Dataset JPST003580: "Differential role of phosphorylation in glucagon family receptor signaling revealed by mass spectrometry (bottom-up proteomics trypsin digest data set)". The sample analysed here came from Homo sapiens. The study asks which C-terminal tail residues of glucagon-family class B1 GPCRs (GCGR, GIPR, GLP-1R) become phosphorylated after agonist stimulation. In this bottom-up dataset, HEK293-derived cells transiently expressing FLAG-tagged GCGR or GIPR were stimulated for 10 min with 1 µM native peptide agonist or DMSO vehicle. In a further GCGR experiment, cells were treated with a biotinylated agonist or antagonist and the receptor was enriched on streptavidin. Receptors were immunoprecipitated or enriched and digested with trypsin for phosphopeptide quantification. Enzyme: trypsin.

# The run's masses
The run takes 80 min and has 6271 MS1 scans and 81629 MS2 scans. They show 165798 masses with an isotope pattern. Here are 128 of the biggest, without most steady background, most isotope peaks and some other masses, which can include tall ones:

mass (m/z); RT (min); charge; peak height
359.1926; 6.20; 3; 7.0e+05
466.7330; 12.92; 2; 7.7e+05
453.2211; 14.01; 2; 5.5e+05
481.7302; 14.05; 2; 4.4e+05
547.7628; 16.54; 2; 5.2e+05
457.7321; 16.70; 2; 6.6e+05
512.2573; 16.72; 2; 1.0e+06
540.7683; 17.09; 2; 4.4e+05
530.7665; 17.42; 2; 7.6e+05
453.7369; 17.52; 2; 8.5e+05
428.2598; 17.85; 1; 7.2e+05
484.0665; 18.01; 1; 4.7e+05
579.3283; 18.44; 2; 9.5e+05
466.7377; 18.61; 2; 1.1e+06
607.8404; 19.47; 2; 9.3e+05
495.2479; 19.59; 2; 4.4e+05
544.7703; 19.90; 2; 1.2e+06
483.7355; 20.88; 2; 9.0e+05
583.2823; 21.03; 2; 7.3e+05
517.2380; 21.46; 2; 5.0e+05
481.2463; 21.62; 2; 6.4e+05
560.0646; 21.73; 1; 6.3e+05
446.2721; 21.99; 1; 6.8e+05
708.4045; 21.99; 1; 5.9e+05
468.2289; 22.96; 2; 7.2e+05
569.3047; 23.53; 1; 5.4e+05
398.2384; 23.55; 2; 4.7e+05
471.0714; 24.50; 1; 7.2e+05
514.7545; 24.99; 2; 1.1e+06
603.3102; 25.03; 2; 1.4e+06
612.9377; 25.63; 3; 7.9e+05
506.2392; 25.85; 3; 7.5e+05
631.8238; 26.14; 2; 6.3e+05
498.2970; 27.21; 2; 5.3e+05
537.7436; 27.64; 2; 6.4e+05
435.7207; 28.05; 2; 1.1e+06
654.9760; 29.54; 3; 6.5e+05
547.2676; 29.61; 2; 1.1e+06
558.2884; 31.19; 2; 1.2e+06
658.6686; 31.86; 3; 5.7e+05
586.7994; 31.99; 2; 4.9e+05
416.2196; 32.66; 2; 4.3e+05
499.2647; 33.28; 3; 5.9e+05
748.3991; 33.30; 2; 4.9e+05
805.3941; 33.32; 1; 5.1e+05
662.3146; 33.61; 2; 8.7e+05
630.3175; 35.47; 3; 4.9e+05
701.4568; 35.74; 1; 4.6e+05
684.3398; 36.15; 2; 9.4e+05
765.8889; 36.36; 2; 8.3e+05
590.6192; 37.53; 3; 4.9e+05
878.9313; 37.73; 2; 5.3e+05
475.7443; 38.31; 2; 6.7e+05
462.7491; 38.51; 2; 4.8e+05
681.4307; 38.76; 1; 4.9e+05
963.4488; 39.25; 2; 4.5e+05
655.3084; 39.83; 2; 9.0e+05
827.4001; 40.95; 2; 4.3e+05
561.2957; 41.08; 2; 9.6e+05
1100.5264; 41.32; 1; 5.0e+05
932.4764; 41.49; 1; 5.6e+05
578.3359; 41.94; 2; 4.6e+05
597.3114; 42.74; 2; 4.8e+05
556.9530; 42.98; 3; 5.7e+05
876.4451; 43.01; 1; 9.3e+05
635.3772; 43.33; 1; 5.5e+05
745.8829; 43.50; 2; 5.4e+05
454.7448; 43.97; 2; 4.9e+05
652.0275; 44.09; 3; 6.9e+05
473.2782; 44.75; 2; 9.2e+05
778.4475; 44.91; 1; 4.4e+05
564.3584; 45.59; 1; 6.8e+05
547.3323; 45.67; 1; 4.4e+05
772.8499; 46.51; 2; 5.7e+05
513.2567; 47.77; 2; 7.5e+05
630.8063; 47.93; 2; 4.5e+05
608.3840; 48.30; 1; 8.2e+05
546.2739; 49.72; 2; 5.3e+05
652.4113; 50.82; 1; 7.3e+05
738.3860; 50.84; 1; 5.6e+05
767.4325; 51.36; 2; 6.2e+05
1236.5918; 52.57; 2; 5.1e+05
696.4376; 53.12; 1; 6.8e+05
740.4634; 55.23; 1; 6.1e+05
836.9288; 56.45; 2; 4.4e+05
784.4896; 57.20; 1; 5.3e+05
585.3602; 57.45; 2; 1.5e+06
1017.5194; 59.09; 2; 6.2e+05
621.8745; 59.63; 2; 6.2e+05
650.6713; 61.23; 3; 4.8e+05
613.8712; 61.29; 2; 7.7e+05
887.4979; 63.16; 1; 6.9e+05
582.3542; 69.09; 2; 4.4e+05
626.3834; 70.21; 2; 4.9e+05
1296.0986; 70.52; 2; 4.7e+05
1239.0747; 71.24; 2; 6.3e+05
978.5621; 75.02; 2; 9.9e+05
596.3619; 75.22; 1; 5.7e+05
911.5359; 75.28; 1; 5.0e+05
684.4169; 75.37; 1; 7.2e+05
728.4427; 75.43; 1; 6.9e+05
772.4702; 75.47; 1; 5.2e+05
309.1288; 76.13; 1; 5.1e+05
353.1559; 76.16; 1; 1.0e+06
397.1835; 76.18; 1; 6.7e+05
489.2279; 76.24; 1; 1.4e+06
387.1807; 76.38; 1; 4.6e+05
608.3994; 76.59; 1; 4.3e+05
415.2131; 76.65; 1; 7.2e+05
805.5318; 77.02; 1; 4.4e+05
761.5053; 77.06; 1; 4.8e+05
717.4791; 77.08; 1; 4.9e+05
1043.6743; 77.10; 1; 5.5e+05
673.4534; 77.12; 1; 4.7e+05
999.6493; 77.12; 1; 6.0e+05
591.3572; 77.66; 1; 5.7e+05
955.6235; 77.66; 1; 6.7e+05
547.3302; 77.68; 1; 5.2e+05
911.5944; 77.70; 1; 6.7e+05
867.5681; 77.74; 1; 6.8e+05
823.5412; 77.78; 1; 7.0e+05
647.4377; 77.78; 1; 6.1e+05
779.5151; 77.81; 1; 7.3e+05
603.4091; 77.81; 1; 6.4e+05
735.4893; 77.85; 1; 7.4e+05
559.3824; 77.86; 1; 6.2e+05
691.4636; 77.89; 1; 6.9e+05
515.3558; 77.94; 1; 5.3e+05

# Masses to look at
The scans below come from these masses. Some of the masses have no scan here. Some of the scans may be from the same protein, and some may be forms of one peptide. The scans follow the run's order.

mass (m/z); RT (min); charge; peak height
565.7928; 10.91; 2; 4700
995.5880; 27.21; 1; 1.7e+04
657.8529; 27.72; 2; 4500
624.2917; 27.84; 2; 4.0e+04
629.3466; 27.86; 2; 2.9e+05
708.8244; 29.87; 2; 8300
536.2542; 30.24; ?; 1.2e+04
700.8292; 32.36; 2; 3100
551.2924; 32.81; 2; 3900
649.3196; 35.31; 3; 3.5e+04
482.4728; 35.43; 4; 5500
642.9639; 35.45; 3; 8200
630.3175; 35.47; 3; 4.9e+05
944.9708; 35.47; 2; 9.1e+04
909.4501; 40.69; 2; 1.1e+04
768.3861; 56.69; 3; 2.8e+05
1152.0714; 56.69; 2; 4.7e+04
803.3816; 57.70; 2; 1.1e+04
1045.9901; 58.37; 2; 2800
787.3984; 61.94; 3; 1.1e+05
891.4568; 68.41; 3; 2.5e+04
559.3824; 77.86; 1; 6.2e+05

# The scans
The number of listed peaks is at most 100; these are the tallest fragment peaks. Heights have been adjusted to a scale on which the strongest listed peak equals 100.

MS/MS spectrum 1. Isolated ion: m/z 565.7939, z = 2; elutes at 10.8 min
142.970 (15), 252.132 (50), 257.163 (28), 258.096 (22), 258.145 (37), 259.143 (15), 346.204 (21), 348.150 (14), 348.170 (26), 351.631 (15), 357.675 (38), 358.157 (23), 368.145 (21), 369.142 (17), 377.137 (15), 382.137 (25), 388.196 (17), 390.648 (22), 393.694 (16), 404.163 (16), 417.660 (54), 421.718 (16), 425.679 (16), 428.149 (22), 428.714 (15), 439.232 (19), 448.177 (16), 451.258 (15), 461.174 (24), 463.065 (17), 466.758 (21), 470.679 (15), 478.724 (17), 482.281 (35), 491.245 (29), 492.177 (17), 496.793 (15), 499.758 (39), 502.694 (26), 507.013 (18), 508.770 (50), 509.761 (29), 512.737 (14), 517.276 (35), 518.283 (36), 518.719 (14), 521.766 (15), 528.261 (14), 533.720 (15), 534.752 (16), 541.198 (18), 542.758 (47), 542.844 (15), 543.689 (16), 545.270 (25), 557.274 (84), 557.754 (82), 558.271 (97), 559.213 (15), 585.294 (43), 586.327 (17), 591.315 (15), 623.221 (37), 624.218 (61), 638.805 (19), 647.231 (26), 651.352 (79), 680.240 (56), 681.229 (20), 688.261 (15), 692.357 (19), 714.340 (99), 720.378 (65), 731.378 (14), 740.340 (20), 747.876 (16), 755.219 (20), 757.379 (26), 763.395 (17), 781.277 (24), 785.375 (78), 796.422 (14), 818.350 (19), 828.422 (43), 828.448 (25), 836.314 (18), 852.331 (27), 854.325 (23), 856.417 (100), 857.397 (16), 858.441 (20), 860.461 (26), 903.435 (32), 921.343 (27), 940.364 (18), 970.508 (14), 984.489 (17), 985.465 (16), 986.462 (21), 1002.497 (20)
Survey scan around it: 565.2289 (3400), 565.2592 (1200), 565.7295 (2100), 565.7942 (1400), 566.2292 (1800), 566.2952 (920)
Peptide matches: {"ARVEEEAAQK": "95%"}
Protein: Myosin-9 (MYH9, P35579)
Assignments: y2-NH3 258.145, y3 346.204, b6^2 357.675, int(VEE) 358.157, b8^2 428.714, b4-NH3 439.232, y9-NH3^2 521.766, precursor-NH3^2 557.274, b5 585.294, b6 714.340, a7 757.379, b7 785.375, a8 828.422, b8 856.417, y8 903.435, b9 984.489

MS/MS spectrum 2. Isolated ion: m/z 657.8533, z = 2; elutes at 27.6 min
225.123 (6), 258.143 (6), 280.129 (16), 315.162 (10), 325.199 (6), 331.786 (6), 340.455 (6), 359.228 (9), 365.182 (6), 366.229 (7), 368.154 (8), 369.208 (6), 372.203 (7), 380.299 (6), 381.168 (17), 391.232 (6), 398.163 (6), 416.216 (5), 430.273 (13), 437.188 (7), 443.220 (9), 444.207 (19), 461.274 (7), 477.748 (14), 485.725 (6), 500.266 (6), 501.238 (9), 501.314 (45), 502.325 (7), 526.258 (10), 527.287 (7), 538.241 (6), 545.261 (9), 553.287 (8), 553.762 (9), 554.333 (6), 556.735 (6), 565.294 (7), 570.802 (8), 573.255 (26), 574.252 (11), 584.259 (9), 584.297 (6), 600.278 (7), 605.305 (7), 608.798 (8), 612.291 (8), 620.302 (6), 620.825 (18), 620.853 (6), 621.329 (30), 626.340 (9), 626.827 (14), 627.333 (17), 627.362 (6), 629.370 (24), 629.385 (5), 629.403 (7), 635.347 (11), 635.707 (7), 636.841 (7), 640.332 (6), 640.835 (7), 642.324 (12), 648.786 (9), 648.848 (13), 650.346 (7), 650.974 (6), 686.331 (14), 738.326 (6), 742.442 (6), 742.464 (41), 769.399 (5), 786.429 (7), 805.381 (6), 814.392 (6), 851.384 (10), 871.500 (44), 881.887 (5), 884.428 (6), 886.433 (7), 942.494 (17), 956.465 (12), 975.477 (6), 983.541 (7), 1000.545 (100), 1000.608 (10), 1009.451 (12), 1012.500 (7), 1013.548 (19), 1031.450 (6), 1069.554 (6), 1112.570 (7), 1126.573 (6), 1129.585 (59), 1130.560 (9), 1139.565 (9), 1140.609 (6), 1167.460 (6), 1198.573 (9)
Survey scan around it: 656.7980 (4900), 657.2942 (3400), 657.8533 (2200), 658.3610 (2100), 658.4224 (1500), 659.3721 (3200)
Peptide matches: {"[Carbamidomethyl]-KEEELQAALAR": "70%", "K[Carbamidomethyl]EEELQAALAR": "20%"}
Localization is not certain.
Protein: Myosin-9 (MYH9, P35579) (or a close relative)
Assignments (top candidate): b2 315.162, a3 416.216, y4 430.273, b7^2 443.220, b3 444.207, y5 501.314, y10^2 565.294, b10^2 570.802, b4 573.255, y6 629.370, precursor-H2O^2 648.848, b5 686.331, y7 742.464, b6 814.392, y8 871.500, b8 956.465, y9 1000.545, b9 1069.554, y10-NH3 1112.570, y10 1129.585, b10 1140.609

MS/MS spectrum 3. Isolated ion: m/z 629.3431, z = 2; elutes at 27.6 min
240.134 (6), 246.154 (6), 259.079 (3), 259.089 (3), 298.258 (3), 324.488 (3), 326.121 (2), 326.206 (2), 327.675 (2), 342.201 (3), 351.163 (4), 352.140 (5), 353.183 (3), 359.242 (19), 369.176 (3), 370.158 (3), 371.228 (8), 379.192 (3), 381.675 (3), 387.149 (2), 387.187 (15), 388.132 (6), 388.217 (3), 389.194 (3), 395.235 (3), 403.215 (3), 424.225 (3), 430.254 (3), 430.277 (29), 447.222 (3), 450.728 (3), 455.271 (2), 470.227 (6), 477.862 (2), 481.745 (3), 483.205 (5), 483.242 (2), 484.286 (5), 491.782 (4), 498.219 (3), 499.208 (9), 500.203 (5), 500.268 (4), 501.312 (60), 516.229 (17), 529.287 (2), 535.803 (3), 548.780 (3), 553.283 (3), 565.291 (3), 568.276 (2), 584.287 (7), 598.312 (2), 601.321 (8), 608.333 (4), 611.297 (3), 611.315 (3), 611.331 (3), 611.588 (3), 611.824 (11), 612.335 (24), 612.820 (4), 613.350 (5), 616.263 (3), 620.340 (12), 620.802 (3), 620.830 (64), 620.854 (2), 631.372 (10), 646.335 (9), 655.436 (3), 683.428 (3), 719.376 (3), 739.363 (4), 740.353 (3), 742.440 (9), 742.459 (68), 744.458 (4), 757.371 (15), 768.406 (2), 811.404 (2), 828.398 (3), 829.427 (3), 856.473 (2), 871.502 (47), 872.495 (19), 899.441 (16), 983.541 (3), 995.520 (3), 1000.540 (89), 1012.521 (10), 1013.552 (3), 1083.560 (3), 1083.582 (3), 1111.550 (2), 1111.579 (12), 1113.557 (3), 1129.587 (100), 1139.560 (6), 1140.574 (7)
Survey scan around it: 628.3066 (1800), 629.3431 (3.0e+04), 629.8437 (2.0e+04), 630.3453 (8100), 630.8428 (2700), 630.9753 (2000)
Peptide matches: {"KEEELQAALAR": "99%"}
Protein: Myosin-9 (MYH9, P35579) (or a close relative)
Assignments: b2-H2O 240.134, y2 246.154, y3 359.242, b3-H2O 369.176, b3-NH3 370.158, b6^2 379.192, b3 387.187, int(EEE) 388.132, y4 430.277, y5-NH3 484.286, b4-H2O 498.219, b4-NH3 499.208, y5 501.312, b4 516.229, y10^2 565.291, b5-H2O 611.297, y6-NH3 612.335, precursor-H2O^2 620.340, precursor-NH3^2 620.830, b6-H2O 739.363, b6-NH3 740.353, y7 742.459, b6 757.371, b7 828.398, y8 871.502, b8 899.441, b9-NH3 995.520, y9 1000.540, b9 1012.521, b10 1083.560, y10-H2O 1111.579, y10 1129.587

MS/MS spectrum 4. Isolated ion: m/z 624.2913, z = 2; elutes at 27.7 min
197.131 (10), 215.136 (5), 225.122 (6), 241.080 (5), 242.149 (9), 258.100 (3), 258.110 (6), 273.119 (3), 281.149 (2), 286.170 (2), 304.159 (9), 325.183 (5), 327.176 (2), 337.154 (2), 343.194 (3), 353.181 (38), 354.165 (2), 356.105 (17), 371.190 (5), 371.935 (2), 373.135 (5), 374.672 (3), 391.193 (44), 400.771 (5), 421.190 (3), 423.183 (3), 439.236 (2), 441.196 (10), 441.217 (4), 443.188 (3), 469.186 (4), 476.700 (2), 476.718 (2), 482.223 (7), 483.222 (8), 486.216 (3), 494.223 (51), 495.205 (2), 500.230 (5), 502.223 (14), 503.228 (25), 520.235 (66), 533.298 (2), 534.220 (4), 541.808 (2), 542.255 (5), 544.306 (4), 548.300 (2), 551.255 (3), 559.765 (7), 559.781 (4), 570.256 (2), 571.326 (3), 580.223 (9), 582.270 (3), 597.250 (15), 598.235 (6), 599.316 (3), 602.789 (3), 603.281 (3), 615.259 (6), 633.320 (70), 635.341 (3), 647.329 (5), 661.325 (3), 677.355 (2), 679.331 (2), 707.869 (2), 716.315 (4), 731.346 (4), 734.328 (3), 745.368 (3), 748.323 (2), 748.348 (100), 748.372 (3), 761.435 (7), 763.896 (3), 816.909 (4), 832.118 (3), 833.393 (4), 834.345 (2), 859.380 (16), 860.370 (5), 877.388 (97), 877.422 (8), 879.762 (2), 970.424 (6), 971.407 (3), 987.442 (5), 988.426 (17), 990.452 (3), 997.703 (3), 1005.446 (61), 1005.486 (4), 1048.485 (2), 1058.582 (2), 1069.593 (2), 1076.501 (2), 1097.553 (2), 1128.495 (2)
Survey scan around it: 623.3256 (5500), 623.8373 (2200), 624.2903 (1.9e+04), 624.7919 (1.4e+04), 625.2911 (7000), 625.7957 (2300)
Peptide matches: {"ELQEDLESER": "99%"}
Protein: Myosin-9 (MYH9, P35579)
Assignments: a2 215.136, b2-H2O 225.122, int(LQ) 242.149, int(QE) 258.110, y2 304.159, a3 343.194, b3-H2O 353.181, b3-NH3 354.165, b3 371.190, int(QED) 373.135, y6^2 374.672, y3 391.193, b4-H2O 482.223, int(LQED) 486.216, y8-H2O^2 494.223, b4 500.230, y4-H2O 502.223, y8^2 503.228, y4 520.235, y9-NH3^2 551.255, y9^2 559.765, b5-H2O 597.250, b5-NH3 598.235, b5 615.259, y5 633.320, y6 748.348, y7-H2O 859.380, y7-NH3 860.370, y7 877.388, y8-H2O 987.442, y8-NH3 988.426, y8 1005.446

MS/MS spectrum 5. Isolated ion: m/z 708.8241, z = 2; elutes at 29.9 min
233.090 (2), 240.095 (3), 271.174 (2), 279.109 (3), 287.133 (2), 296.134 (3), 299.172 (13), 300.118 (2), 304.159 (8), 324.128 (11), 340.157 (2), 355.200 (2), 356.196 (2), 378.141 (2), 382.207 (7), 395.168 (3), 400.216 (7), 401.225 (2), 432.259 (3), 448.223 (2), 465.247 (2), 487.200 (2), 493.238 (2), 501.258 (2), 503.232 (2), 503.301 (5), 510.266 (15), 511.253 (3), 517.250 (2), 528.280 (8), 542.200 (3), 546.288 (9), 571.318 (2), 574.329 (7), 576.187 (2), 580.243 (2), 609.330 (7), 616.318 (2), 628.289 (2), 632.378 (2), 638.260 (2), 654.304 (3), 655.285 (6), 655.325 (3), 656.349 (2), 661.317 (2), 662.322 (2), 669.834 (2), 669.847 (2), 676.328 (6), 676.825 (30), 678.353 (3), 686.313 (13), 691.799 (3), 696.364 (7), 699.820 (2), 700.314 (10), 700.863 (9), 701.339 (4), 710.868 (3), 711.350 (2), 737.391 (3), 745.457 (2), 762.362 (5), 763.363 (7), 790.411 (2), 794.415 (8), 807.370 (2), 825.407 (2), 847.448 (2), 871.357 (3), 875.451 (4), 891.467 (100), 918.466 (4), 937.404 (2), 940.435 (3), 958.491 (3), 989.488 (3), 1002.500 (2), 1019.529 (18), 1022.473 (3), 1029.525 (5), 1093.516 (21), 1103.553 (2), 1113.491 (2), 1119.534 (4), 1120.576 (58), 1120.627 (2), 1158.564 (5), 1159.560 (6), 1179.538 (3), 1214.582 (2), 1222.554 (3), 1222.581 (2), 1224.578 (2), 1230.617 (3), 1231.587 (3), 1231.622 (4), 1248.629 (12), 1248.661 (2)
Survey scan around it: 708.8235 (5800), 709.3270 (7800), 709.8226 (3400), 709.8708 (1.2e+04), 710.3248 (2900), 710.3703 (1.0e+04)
Peptide matches: {"[Carbamidomethyl]-HEAM[Oxidation]ITDLEER": "55%", "H[Carbamidomethyl]EAM[Oxidation]ITDLEER": "30%"}
Localization is not certain.
Protein: Myosin-9 (MYH9, P35579)
Assignments (top candidate): y2-NH3 287.133, a2 296.134, y2 304.159, b2 324.128, b3 395.168, y8-NH3^2 503.232, y4-H2O 528.280, b4 542.200, y4 546.288, b5 655.285, y5 661.317, precursor-CH4SO^2 676.825, precursor-H2O^2 699.820, precursor-NH3^2 700.314, y6 762.362, b7 871.357, y7 875.451, y8 1022.473, y9-CH4SO 1029.525, y9 1093.516, b9 1113.491, y10-CH4SO 1158.564, y10-CH4SO 13C 1159.560, y10 1222.554

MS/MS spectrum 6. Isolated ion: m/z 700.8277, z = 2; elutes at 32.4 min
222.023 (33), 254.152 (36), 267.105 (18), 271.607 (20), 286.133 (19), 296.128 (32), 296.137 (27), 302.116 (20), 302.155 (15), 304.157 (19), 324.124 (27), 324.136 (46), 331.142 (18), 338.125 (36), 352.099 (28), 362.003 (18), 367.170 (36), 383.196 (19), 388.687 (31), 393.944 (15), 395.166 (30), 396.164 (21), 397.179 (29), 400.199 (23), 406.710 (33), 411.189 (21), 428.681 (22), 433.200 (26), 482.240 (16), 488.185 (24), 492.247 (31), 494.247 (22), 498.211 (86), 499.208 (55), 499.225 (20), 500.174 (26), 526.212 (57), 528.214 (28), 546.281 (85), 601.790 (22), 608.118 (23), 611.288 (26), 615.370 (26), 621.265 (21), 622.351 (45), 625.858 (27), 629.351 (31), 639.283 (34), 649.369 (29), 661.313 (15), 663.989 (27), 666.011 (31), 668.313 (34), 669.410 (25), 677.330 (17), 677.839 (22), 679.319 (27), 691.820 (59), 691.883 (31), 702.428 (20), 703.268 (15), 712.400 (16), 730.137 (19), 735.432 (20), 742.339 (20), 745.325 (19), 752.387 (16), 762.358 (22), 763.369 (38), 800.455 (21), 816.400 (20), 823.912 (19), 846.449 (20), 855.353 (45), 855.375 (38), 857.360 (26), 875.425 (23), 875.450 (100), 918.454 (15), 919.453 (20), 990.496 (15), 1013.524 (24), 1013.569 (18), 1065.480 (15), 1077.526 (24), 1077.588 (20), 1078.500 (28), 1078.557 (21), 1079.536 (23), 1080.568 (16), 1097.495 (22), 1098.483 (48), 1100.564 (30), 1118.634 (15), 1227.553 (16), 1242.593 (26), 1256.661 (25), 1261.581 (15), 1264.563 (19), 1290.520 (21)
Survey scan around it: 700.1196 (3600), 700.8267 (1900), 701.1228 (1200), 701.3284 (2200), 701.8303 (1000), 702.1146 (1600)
Peptide matches: {"HE[Carbamidomethyl]AMITDLEER": "25%", "[Carbamidomethyl]-HEAMITDLEER": "25%", "H[Carbamidomethyl]EAMITDLEER": "20%"}
Localization is not certain.
Protein: Myosin-9 (MYH9, P35579), if the peptide is right
Assignments (top candidate): a2 296.137, y2 304.157, b2 324.136, a3 367.170, b3 395.166, y3 433.200, a4 498.211, b4 526.212, y4 546.281, b5 639.283, y5 661.313, precursor-H2O^2 691.820, y6-NH3 745.325, y6 762.358, b7 855.375, y7 875.450, y9 1077.526, b9 1097.495

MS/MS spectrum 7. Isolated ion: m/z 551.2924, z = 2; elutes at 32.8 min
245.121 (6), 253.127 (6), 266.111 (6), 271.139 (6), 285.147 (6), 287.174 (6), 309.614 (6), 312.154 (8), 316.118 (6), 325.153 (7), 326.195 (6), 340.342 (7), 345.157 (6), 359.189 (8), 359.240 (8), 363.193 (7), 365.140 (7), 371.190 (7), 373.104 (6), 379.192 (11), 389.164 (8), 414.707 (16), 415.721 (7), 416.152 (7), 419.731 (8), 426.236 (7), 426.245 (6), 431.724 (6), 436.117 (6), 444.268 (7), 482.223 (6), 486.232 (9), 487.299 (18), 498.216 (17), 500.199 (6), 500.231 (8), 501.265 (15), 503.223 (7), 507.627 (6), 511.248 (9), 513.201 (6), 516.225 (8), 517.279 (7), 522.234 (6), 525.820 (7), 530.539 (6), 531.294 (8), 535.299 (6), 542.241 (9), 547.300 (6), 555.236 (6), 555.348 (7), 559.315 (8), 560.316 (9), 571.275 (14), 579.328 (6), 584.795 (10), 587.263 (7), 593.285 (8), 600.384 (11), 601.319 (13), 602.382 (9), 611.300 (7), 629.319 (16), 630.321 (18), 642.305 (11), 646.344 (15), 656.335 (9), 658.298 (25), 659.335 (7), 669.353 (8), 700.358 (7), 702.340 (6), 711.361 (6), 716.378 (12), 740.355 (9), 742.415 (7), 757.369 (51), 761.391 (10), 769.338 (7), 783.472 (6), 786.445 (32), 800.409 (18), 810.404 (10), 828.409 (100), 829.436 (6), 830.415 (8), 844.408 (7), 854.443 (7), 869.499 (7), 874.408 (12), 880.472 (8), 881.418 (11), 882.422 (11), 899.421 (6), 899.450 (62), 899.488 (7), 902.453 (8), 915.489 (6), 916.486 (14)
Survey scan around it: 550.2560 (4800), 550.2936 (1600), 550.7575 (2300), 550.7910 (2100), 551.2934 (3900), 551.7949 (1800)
Relative to scan 3, the neutral mass is about 156.10 Da lighter. Shared peaks include that scan's b4, b6, b6^2, b7 and b8.
Peptide matches: {"KEEELQAALA": "90%"}
Protein: Myosin-9 (MYH9, P35579) (or a close relative)
Assignments: int(QAA) 271.139, a3 359.189, int(ELQ) 371.190, b6^2 379.192, b7^2 414.707, b4-H2O 498.216, b4 516.225, a5 601.319, b5-H2O 611.300, b5 629.319, b6-NH3 740.355, b6 757.369, a7 800.409, b7-H2O 810.404, b7 828.409, b8-NH3 882.422, b8 899.450

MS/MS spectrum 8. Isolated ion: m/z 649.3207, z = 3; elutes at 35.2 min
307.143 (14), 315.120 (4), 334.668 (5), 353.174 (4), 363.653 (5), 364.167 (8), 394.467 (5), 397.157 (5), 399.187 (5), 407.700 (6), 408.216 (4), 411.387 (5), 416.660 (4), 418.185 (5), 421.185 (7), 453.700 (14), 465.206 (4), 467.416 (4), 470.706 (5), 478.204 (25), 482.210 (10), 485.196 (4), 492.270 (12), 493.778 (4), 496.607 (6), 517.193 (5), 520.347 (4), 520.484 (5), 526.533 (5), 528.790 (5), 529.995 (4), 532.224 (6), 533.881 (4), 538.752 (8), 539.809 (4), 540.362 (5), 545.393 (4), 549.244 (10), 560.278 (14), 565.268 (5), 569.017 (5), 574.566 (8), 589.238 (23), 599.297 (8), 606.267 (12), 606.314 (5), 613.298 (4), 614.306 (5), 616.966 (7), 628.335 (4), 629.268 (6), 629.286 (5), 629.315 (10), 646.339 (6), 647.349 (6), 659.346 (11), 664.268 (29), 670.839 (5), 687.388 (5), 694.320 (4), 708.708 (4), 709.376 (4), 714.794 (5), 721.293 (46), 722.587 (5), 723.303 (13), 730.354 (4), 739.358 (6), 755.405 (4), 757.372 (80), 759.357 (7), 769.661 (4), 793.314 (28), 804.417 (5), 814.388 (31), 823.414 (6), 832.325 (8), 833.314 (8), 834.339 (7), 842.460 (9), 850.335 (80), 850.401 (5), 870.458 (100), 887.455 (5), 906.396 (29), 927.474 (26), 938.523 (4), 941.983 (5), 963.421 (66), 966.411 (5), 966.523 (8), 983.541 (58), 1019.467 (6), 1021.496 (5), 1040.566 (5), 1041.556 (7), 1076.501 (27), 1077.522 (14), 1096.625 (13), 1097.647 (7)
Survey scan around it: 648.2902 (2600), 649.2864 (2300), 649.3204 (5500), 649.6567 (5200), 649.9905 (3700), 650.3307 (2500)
Peptide matches: {"KLEEEQIILED[Carbamidomethyl]QNC[Carbamidomethyl]K": "35%", "KLEEEQIILE[Carbamidomethyl]DQNC[Carbamidomethyl]K": "25%", "KLEEEQIILEDQNC[Carbamidomethyl]K[Carbamidomethyl]": "5%"}
Localization is not certain.
Protein: Myosin-9 (MYH9, P35579), if the peptide is right
Assignments (top candidate): y2 307.143, y3 421.185, y7^2 482.210, b8^2 492.270, y4-NH3 532.224, y8^2 538.752, b9-H2O^2 539.809, y4 549.244, b5 629.315, y5 721.293, b6-H2O 739.358, b6 757.372, y6-H2O 832.325, y6-NH3 833.314, a7 842.460, y6 850.335, b7 870.458, y7 963.421, b8-NH3 966.523, b8 983.541, y8 1076.501, b9 1096.625

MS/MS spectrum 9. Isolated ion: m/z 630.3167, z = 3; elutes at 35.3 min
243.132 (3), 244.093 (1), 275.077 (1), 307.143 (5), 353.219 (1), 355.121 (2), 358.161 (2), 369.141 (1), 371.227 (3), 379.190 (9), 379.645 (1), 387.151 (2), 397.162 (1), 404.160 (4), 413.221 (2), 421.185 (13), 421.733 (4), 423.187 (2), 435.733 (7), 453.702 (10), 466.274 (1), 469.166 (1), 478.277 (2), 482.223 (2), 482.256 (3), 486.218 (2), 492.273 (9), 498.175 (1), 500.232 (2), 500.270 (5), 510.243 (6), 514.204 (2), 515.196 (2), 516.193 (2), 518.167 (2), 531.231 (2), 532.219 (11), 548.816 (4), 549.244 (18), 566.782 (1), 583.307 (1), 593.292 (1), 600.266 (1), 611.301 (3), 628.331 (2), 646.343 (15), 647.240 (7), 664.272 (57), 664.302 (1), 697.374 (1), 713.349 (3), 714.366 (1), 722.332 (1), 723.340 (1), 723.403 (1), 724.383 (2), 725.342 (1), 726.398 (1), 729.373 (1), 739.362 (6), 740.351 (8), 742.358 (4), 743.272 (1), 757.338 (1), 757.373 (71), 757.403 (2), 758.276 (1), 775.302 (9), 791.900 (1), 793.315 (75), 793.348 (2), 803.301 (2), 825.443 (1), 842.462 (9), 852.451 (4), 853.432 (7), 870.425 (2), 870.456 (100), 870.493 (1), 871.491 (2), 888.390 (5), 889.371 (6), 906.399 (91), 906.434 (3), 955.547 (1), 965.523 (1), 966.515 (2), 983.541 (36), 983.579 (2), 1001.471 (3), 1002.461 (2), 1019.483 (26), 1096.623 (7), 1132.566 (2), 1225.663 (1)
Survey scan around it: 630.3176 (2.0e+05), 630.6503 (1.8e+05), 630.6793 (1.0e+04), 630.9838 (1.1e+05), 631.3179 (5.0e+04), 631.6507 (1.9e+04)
Peptide matches: {"KLEEEQIILEDQNC[Carbamidomethyl]K": "99%"}
Protein: Myosin-9 (MYH9, P35579)
Assignments: int(LE) 243.132, int(DQ) 244.093, y2 307.143, b3-H2O 353.219, int(LED) 358.161, int(EEQ-H2O) 369.141, b3 371.227, b6^2 379.190, int(EEQ) 387.151, y6^2 397.162, y3-NH3 404.160, y3 421.185, b7^2 435.733, y7^2 453.702, b4-H2O 482.256, int(LEDQ) 486.218, b8^2 492.273, int(EEQI) 500.232, b4 500.270, y8^2 510.243, int(EEEQ) 516.193, int(DQNC[Carbamidomethyl]) 518.167, y4-H2O 531.231, y4-NH3 532.219, b9^2 548.816, y4 549.244, y9^2 566.782, b5-H2O 611.301, y5-NH3 647.240, y5 664.272, a6 729.373, b6-H2O 739.362, b6-NH3 740.351, b6 757.373, y6-H2O 775.302, b13^2 791.900, y6 793.315, a7 842.462, b7-H2O 852.451, b7-NH3 853.432, b7 870.456, y7-H2O 888.390, y7-NH3 889.371, y7 906.399, a8 955.547, b8-H2O 965.523, b8-NH3 966.515, b8 983.541, y8-H2O 1001.471, y8-NH3 1002.461, y8 1019.483, b9 1096.623, y9 1132.566, b10 1225.663

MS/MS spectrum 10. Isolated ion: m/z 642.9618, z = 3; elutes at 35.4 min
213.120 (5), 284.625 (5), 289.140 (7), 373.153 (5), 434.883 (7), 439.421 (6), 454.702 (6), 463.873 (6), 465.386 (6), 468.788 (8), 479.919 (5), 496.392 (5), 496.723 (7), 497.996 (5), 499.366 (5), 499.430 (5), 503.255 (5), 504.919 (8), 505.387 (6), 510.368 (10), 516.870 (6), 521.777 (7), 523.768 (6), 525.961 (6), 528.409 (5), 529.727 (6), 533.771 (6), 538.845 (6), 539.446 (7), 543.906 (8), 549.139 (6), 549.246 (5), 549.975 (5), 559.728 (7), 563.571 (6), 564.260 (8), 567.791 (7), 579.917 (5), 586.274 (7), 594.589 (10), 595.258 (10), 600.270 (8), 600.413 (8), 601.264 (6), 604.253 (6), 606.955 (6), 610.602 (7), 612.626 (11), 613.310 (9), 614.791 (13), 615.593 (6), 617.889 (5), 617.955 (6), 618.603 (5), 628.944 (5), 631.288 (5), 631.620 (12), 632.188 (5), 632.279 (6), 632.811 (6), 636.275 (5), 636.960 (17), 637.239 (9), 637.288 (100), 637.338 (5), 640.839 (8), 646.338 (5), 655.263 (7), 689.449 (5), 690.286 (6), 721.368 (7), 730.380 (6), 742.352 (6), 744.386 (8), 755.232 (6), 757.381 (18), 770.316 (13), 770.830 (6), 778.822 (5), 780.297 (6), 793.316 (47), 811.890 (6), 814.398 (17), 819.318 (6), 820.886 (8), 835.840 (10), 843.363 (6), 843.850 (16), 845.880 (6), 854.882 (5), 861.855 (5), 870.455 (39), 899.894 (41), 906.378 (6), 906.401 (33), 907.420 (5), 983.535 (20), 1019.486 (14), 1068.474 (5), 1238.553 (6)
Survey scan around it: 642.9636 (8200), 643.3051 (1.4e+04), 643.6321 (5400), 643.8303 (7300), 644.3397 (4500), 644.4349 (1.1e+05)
Against scan 9, the neutral mass is about 37.94 Da heavier. Shared peaks include scan 9's y4, y6, y7 and y8. Shifted by that mass, divided by the ion's charge: that scan's b7^2 to 454.702, b9^2 to 567.791.
Peptide matches: {"KLEEEQIILEDQNC[Carbamidomethyl]K, carrying a calcium ion in place of two protons (+37.947 Da) at an undetermined site": "90%"}
Protein: Myosin-9 (MYH9, P35579)
Assignments: b7^2 454.702, y4 549.246, b9^2 567.791, y14^3 600.270, precursor-H2O^3 636.960, precursor-NH3^3 637.288, y12-NH3^2 770.316, y6 793.316, y13^2 843.363, y14^2 899.894, y7 906.401, y8 1019.486

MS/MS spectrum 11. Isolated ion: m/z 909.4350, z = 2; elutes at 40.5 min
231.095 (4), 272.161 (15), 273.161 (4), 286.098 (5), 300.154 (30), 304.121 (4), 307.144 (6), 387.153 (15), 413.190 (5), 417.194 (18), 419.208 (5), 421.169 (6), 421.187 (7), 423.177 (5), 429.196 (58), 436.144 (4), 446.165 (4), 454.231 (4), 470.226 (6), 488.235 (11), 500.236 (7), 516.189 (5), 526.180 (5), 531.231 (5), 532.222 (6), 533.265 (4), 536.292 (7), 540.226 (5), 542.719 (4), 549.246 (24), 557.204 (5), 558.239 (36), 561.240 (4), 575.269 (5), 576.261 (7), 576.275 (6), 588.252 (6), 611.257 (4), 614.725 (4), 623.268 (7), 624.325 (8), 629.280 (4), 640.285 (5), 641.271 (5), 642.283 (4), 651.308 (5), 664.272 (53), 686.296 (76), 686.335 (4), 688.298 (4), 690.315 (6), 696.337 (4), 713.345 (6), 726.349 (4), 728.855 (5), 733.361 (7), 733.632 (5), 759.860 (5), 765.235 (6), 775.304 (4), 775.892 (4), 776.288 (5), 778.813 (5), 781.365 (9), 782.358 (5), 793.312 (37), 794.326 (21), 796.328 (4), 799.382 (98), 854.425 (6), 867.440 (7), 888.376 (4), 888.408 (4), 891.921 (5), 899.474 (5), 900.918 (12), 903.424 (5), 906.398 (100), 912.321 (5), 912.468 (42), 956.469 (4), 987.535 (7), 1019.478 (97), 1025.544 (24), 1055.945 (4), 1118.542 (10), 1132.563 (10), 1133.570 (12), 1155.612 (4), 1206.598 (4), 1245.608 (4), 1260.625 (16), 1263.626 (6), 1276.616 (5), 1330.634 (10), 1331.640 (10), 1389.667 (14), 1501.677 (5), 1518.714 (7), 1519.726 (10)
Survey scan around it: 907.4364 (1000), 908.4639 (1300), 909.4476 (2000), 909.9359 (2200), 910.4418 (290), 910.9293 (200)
Against scan 9, the neutral mass is about 71.07 Da lighter. Recurring here: that scan's y2, y3, y4, y5, y6, y7, y8 and y9. Shifted by that mass: that scan's b3 to 300.154 (b2 here), b4 to 429.196 (b3 here), b6 to 686.296 (b5 here), b7 to 799.382 (b6 here), b8 to 912.468 (b7 here).
Peptide matches: {"[Carbamidomethyl]-LEEEQIILEDQNC[Carbamidomethyl]K": "70%"}
Protein: Myosin-9 (MYH9, P35579), if the peptide is right
Assignments: a2 272.161, b2 300.154, y2 307.144, int(EEQ) 387.153, y3 421.187, b3 429.196, int(EEQI) 500.236, y4-H2O 531.231, y4-NH3 532.222, b4-H2O 540.226, y4 549.246, b4 558.239, y5 664.272, b5 686.296, y11-H2O^2 686.335, y12^2 759.860, y6-H2O 775.304, y6-NH3 776.288, b6-H2O 781.365, b6-NH3 782.358, y6 793.312, b6 799.382, y7-H2O 888.376, precursor-NH3^2 900.918, y7 906.398, b7 912.468, y8 1019.478, b8 1025.544, y9 1132.563, y9 13C 1133.570, y10 1260.625, y11 1389.667, y12-NH3 1501.677, y12 1518.714, y12 13C 1519.726

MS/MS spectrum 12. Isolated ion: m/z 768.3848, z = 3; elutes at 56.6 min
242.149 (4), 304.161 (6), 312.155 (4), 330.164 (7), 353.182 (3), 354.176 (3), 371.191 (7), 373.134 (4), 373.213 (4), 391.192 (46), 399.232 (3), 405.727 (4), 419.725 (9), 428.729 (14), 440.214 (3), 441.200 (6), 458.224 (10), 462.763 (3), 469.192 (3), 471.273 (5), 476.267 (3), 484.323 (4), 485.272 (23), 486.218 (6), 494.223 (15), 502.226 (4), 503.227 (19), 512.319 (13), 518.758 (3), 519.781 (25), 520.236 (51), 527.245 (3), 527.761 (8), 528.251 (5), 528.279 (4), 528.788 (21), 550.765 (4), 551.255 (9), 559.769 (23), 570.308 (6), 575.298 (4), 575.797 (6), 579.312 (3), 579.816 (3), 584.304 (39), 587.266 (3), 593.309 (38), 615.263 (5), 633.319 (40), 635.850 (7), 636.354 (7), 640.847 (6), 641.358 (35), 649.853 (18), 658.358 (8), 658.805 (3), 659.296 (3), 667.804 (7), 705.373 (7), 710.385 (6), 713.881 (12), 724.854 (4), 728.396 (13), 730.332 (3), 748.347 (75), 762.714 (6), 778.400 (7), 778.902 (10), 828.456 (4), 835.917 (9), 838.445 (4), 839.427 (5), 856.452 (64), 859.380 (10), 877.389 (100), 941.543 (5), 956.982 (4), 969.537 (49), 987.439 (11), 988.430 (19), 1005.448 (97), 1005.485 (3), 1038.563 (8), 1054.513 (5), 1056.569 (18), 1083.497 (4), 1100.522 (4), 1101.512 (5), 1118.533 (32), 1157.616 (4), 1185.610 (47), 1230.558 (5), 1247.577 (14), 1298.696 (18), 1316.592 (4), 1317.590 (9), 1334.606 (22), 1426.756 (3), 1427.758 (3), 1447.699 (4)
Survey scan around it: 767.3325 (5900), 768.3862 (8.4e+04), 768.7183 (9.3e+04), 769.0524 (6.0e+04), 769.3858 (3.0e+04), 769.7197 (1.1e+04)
Relative to scan 4, the neutral mass is about 1055.56 Da heavier. The peaks in common include that scan's y3, y4, y5, y6, y7, y8, y8^2 and y9^2. Shifted by that mass: that scan's b3 to 1426.756 (b12 here).
Peptide matches: {"IRELESQISELQEDLESER": "99%"}
Protein: Myosin-9 (MYH9, P35579)
Assignments: int(QI) 242.149, y2 304.161, int(LES-H2O) 312.155, int(LES) 330.164, int(ELQ-H2O) 353.182, int(ELQ) 371.191, int(QED) 373.134, y3 391.192, b3 399.232, b7-H2O^2 419.725, b7^2 428.729, int(LESQ) 458.224, b8-H2O^2 476.267, a4 484.323, b8^2 485.272, int(LQED) 486.218, y8-H2O^2 494.223, y4-H2O 502.226, y8^2 503.227, b4 512.319, b9-H2O^2 519.781, y4 520.236, int(RELE) 528.279, b9^2 528.788, y9-H2O^2 550.765, y9-NH3^2 551.255, y9^2 559.769, b10-H2O^2 584.304, b10^2 593.309, y5 633.319, b11-H2O^2 640.847, b5 641.358, b11^2 649.853, y11-H2O^2 658.805, y11-NH3^2 659.296, y11^2 667.804, b12-NH3^2 705.373, b6-H2O 710.385, b12^2 713.881, b6 728.396, y6-H2O 730.332, y6 748.347, precursor-NH3^3 762.714, b13^2 778.400, b13^2 13C 778.902, a7 828.456, b14^2 835.917, b7-H2O 838.445, b7-NH3 839.427, b7 856.452, y7-H2O 859.380, y7 877.389, a8 941.543, b16^2 956.982, b8 969.537, y8-H2O 987.439, y8-NH3 988.430, y8 1005.448, b9-H2O 1038.563, b9 1056.569, y9-H2O 1100.522, y9-NH3 1101.512, y9 1118.533, a10 1157.616, b10 1185.610, y10-NH3 1230.558, y10 1247.577, b11 1298.696, y11-H2O 1316.592, y11-NH3 1317.590, y11 1334.606, b12 1426.756, b12 13C 1427.758, y12 1447.699

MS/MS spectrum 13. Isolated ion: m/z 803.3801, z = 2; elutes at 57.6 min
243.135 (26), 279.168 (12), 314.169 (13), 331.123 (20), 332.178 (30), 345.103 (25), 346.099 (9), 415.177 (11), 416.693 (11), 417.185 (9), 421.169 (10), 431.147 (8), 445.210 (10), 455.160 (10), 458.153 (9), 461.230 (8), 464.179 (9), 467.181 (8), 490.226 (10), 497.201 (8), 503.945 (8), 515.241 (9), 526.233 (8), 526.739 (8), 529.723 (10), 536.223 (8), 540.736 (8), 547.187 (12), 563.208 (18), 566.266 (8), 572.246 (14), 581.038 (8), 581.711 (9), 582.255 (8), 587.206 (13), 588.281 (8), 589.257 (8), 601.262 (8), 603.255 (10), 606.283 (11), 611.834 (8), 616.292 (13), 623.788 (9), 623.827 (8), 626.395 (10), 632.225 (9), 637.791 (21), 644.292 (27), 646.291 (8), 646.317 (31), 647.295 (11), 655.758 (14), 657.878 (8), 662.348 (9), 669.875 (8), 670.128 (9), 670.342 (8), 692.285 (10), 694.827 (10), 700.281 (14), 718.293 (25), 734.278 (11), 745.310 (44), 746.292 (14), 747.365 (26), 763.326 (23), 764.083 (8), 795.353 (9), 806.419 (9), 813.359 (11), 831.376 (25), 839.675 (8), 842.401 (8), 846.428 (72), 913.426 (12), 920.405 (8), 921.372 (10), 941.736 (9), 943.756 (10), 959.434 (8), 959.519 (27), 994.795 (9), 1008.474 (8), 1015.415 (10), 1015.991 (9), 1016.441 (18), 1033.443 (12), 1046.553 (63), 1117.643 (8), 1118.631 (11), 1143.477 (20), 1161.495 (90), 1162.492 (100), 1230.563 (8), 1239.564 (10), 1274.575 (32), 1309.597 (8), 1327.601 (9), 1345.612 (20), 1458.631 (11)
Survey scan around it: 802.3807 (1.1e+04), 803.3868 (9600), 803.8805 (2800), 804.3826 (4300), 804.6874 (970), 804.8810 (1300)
Peptide matches: {"LEGDSTDLSDQIAEL": "99%"}
Protein: Myosin-9 (MYH9, P35579)
Assignments: b2 243.135, y3-H2O 314.169, int(SDQ) 331.123, y3 332.178, b4 415.177, b6 603.255, y6-H2O 670.342, b7-H2O 700.281, b7 718.293, b8-H2O 813.359, b8 831.376, b10-H2O 1015.415, b10 1033.443, b11-H2O 1143.477, b11 1161.495, b11 13C 1162.492, b12 1274.575, b13-H2O 1327.601, b13 1345.612

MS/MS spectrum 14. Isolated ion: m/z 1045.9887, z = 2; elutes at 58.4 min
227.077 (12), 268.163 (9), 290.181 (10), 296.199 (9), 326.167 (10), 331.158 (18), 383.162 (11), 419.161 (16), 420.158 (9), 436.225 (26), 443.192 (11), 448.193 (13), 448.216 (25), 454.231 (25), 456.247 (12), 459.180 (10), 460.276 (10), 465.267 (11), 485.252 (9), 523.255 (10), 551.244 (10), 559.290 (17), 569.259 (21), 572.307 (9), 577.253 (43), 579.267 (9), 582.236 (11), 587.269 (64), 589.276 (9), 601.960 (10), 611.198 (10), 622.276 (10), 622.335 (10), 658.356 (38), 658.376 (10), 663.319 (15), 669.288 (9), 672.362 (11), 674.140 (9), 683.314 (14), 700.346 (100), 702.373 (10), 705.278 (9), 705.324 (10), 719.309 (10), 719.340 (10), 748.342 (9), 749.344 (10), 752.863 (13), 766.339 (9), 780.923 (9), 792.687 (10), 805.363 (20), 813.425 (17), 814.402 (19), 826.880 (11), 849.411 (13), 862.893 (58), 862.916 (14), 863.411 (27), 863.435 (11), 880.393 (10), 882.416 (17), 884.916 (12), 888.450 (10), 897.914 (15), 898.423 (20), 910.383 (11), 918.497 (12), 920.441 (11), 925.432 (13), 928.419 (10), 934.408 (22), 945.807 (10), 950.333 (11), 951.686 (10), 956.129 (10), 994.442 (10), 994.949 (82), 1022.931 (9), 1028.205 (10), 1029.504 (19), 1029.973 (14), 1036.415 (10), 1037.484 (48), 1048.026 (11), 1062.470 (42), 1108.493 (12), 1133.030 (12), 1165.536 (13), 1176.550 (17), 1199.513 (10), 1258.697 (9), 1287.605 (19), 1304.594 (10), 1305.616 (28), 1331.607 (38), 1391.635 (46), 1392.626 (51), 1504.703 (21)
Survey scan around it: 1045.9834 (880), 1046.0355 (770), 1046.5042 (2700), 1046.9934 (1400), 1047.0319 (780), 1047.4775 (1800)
Peptide matches: {"ELESQISELQEDLESE[Carbamidomethyl]R": "70%"}
Protein: Myosin-9 (MYH9, P35579), if the peptide is right
Assignments: y3 448.216, b5-H2O 569.259, y4 577.253, y9-H2O^2 579.267, b5 587.269, b6-NH3 683.314, b6 700.346, y12^2 752.863, y6 805.363, b8-H2O 898.423, y7 934.408, b9 1029.504, precursor-NH3^2 1037.484, y8 1062.470, y10 1304.594, y11 1391.635, y11 13C 1392.626, y12 1504.703

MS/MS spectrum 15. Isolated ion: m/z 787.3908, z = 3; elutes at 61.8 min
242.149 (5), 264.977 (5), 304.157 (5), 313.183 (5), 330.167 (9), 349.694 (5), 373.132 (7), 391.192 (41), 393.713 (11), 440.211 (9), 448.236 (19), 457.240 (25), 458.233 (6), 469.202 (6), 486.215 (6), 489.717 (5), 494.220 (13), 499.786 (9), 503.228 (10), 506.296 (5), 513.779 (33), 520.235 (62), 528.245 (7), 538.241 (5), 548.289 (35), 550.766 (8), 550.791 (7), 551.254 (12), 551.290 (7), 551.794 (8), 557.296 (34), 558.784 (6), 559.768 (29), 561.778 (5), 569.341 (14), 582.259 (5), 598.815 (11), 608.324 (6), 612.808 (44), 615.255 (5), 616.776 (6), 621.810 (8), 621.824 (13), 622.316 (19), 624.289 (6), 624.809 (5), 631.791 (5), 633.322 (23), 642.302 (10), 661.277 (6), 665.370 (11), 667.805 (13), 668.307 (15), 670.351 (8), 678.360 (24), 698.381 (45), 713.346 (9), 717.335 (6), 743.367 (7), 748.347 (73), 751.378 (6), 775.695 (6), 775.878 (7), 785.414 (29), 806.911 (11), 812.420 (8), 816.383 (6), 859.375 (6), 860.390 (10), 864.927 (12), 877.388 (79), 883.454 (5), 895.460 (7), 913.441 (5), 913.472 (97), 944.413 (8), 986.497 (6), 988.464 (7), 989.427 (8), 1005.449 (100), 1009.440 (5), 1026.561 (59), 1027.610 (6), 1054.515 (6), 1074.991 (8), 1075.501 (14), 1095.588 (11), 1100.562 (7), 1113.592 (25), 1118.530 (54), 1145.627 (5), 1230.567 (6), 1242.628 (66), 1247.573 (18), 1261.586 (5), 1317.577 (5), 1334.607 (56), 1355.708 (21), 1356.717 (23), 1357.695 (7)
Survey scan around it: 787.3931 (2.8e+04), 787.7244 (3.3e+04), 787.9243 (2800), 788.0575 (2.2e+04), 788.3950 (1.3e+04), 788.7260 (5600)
Peptide matches: {"[Carbamidomethyl]-IRELESQISELQEDLESER": "40%", "IRE[Carbamidomethyl]LESQISELQEDLESER": "15%"}
Localization is not certain.
Protein: Myosin-9 (MYH9, P35579), if the peptide is right
Assignments (top candidate): int(QI) 242.149, y2 304.157, int(LES) 330.167, b5^2 349.694, int(QED) 373.132, y3 391.192, b7-H2O^2 448.236, b7^2 457.240, int(LQED) 486.215, y8-H2O^2 494.220, y8^2 503.228, b8^2 513.779, y4 520.235, b9-H2O^2 548.289, y9-H2O^2 550.766, y9-NH3^2 551.254, b9^2 557.296, y9^2 559.768, b4 569.341, b10-H2O^2 612.808, b10^2 621.824, y10^2 624.289, y5 633.322, y11^2 667.805, y11^2 13C 668.307, b11^2 678.360, b5 698.381, y6 748.347, b6 785.414, b13^2 806.911, y7-H2O 859.375, y7 877.388, b7-H2O 895.460, b7 913.472, y8 1005.449, b8 1026.561, b9-H2O 1095.588, b9 1113.592, y9 1118.530, b10 1242.628, y10 1247.573, y11-NH3 1317.577, y11 1334.607, b11 1355.708, b11 13C 1356.717

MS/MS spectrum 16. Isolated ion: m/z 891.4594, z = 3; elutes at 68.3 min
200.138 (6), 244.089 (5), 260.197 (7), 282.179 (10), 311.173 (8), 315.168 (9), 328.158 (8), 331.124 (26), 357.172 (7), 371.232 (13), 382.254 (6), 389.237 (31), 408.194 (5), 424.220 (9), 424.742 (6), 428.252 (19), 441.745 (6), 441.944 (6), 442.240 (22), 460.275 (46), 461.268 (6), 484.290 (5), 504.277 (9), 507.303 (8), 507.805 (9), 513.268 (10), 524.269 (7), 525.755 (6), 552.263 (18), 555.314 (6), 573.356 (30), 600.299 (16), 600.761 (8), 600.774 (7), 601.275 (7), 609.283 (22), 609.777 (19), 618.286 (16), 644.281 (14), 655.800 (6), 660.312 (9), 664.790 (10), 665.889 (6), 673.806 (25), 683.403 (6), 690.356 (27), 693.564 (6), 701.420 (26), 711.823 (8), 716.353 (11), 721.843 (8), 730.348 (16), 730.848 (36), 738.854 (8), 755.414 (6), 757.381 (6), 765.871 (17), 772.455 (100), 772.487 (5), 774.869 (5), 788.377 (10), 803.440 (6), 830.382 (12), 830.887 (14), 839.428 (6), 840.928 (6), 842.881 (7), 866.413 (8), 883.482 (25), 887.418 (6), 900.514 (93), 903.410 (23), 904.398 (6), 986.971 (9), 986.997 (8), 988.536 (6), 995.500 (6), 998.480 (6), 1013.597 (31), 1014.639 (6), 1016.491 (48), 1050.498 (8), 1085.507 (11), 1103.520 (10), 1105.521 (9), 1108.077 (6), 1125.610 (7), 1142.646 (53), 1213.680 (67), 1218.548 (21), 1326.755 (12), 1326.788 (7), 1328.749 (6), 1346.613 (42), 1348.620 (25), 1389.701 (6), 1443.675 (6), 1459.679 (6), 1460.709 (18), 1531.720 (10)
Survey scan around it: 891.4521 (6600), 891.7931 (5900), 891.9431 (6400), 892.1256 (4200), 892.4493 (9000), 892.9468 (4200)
Peptide matches: {"[Carbamidomethyl]-KLEGDSTDLSDQIAELQAQIAELK": "30%", "KLE[Carbamidomethyl]GDSTDLSDQIAELQAQIAELK": "20%", "K[Carbamidomethyl]LEGDSTDLSDQIAELQAQIAELK": "15%", "KLEGD[Carbamidomethyl]STDLSDQIAELQAQIAELK": "5%"}
Localization is not certain.
Protein: Myosin-9 (MYH9, P35579), if the peptide is right
Assignments (top candidate): y2 260.197, b2-NH3 282.179, int(SDQ) 331.124, y3-H2O 371.232, y3 389.237, b3 428.252, y4 460.275, y9^2 507.303, y9^2 13C 507.805, b10^2 552.263, y5 573.356, b5 600.299, b11-H2O^2 600.774, b11-H2O^2 13C 601.275, b11^2 609.777, b12^2 673.806, y6-H2O 683.403, y6 701.420, b13-NH3^2 721.843, b13^2 730.348, b14^2 765.871, y7 772.455, b7 788.377, b15^2 830.382, b15^2 13C 830.887, y8-NH3 883.482, y8 900.514, b8 903.410, b9-H2O 998.480, y9 1013.597, b9 1016.491, b19^2 1050.498, b10-H2O 1085.507, b10 1103.520, y10-NH3 1125.610, y10 1142.646, y11 1213.680, b11 1218.548, y12 1326.755, b12 1346.613, b13 1459.679

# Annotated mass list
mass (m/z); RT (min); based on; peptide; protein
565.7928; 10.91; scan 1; ARVEEEAAQK; MYH9
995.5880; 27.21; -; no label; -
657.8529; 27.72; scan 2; [Carbamidomethyl]-KEEELQAALAR (site uncertain); MYH9 (or a close relative)
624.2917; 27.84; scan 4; ELQEDLESER; MYH9
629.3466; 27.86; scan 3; KEEELQAALAR; MYH9 (or a close relative)
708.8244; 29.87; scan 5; [Carbamidomethyl]-HEAM[Oxidation]ITDLEER (site uncertain); MYH9
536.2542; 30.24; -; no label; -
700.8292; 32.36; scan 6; HE[Carbamidomethyl]AMITDLEER (only a guess); MYH9, if the peptide is right
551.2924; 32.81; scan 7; KEEELQAALA; MYH9 (or a close relative)
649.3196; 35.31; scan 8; KLEEEQIILED[Carbamidomethyl]QNC[Carbamidomethyl]K (only a guess); MYH9, if the peptide is right
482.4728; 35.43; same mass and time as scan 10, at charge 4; KLEEEQIILEDQNC[Carbamidomethyl]K with a calcium ion in place of two protons (+37.947 Da); the site is not settled; MYH9
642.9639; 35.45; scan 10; KLEEEQIILEDQNC[Carbamidomethyl]K, carrying a calcium ion in place of two protons (+37.947 Da) at an undetermined site; MYH9
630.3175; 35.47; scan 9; KLEEEQIILEDQNC[Carbamidomethyl]K; MYH9
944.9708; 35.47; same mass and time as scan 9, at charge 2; KLEEEQIILEDQNC[Carbamidomethyl]K; MYH9
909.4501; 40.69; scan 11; [Carbamidomethyl]-LEEEQIILEDQNC[Carbamidomethyl]K (uncertain); MYH9, if the peptide is right
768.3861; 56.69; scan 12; IRELESQISELQEDLESER; MYH9
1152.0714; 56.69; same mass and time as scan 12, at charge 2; IRELESQISELQEDLESER; MYH9
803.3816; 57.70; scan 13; LEGDSTDLSDQIAEL; MYH9
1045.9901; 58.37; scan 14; ELESQISELQEDLESE[Carbamidomethyl]R (uncertain); MYH9, if the peptide is right
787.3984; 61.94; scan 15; [Carbamidomethyl]-IRELESQISELQEDLESER (only a guess); MYH9, if the peptide is right
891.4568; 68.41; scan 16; [Carbamidomethyl]-KLEGDSTDLSDQIAELQAQIAELK (only a guess); MYH9, if the peptide is right
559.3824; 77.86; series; likely a PEG-type polymer or detergent, one of a series with steps of C2H4O; -

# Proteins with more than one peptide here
- Scans 1, 2, 3, 4, 5, 7, 9, 10, 12 and 13: 8 peptides of Myosin-9 (MYH9, P35579). These scans cover residues 975-989, 1025-1035, 1053-1067, 1081-1099 and 1106-1124 of its 1960 residues. 2 of the peptides could also come from a close relative. Scans 6, 8, 11, 14, 15 and 16 may belong here too.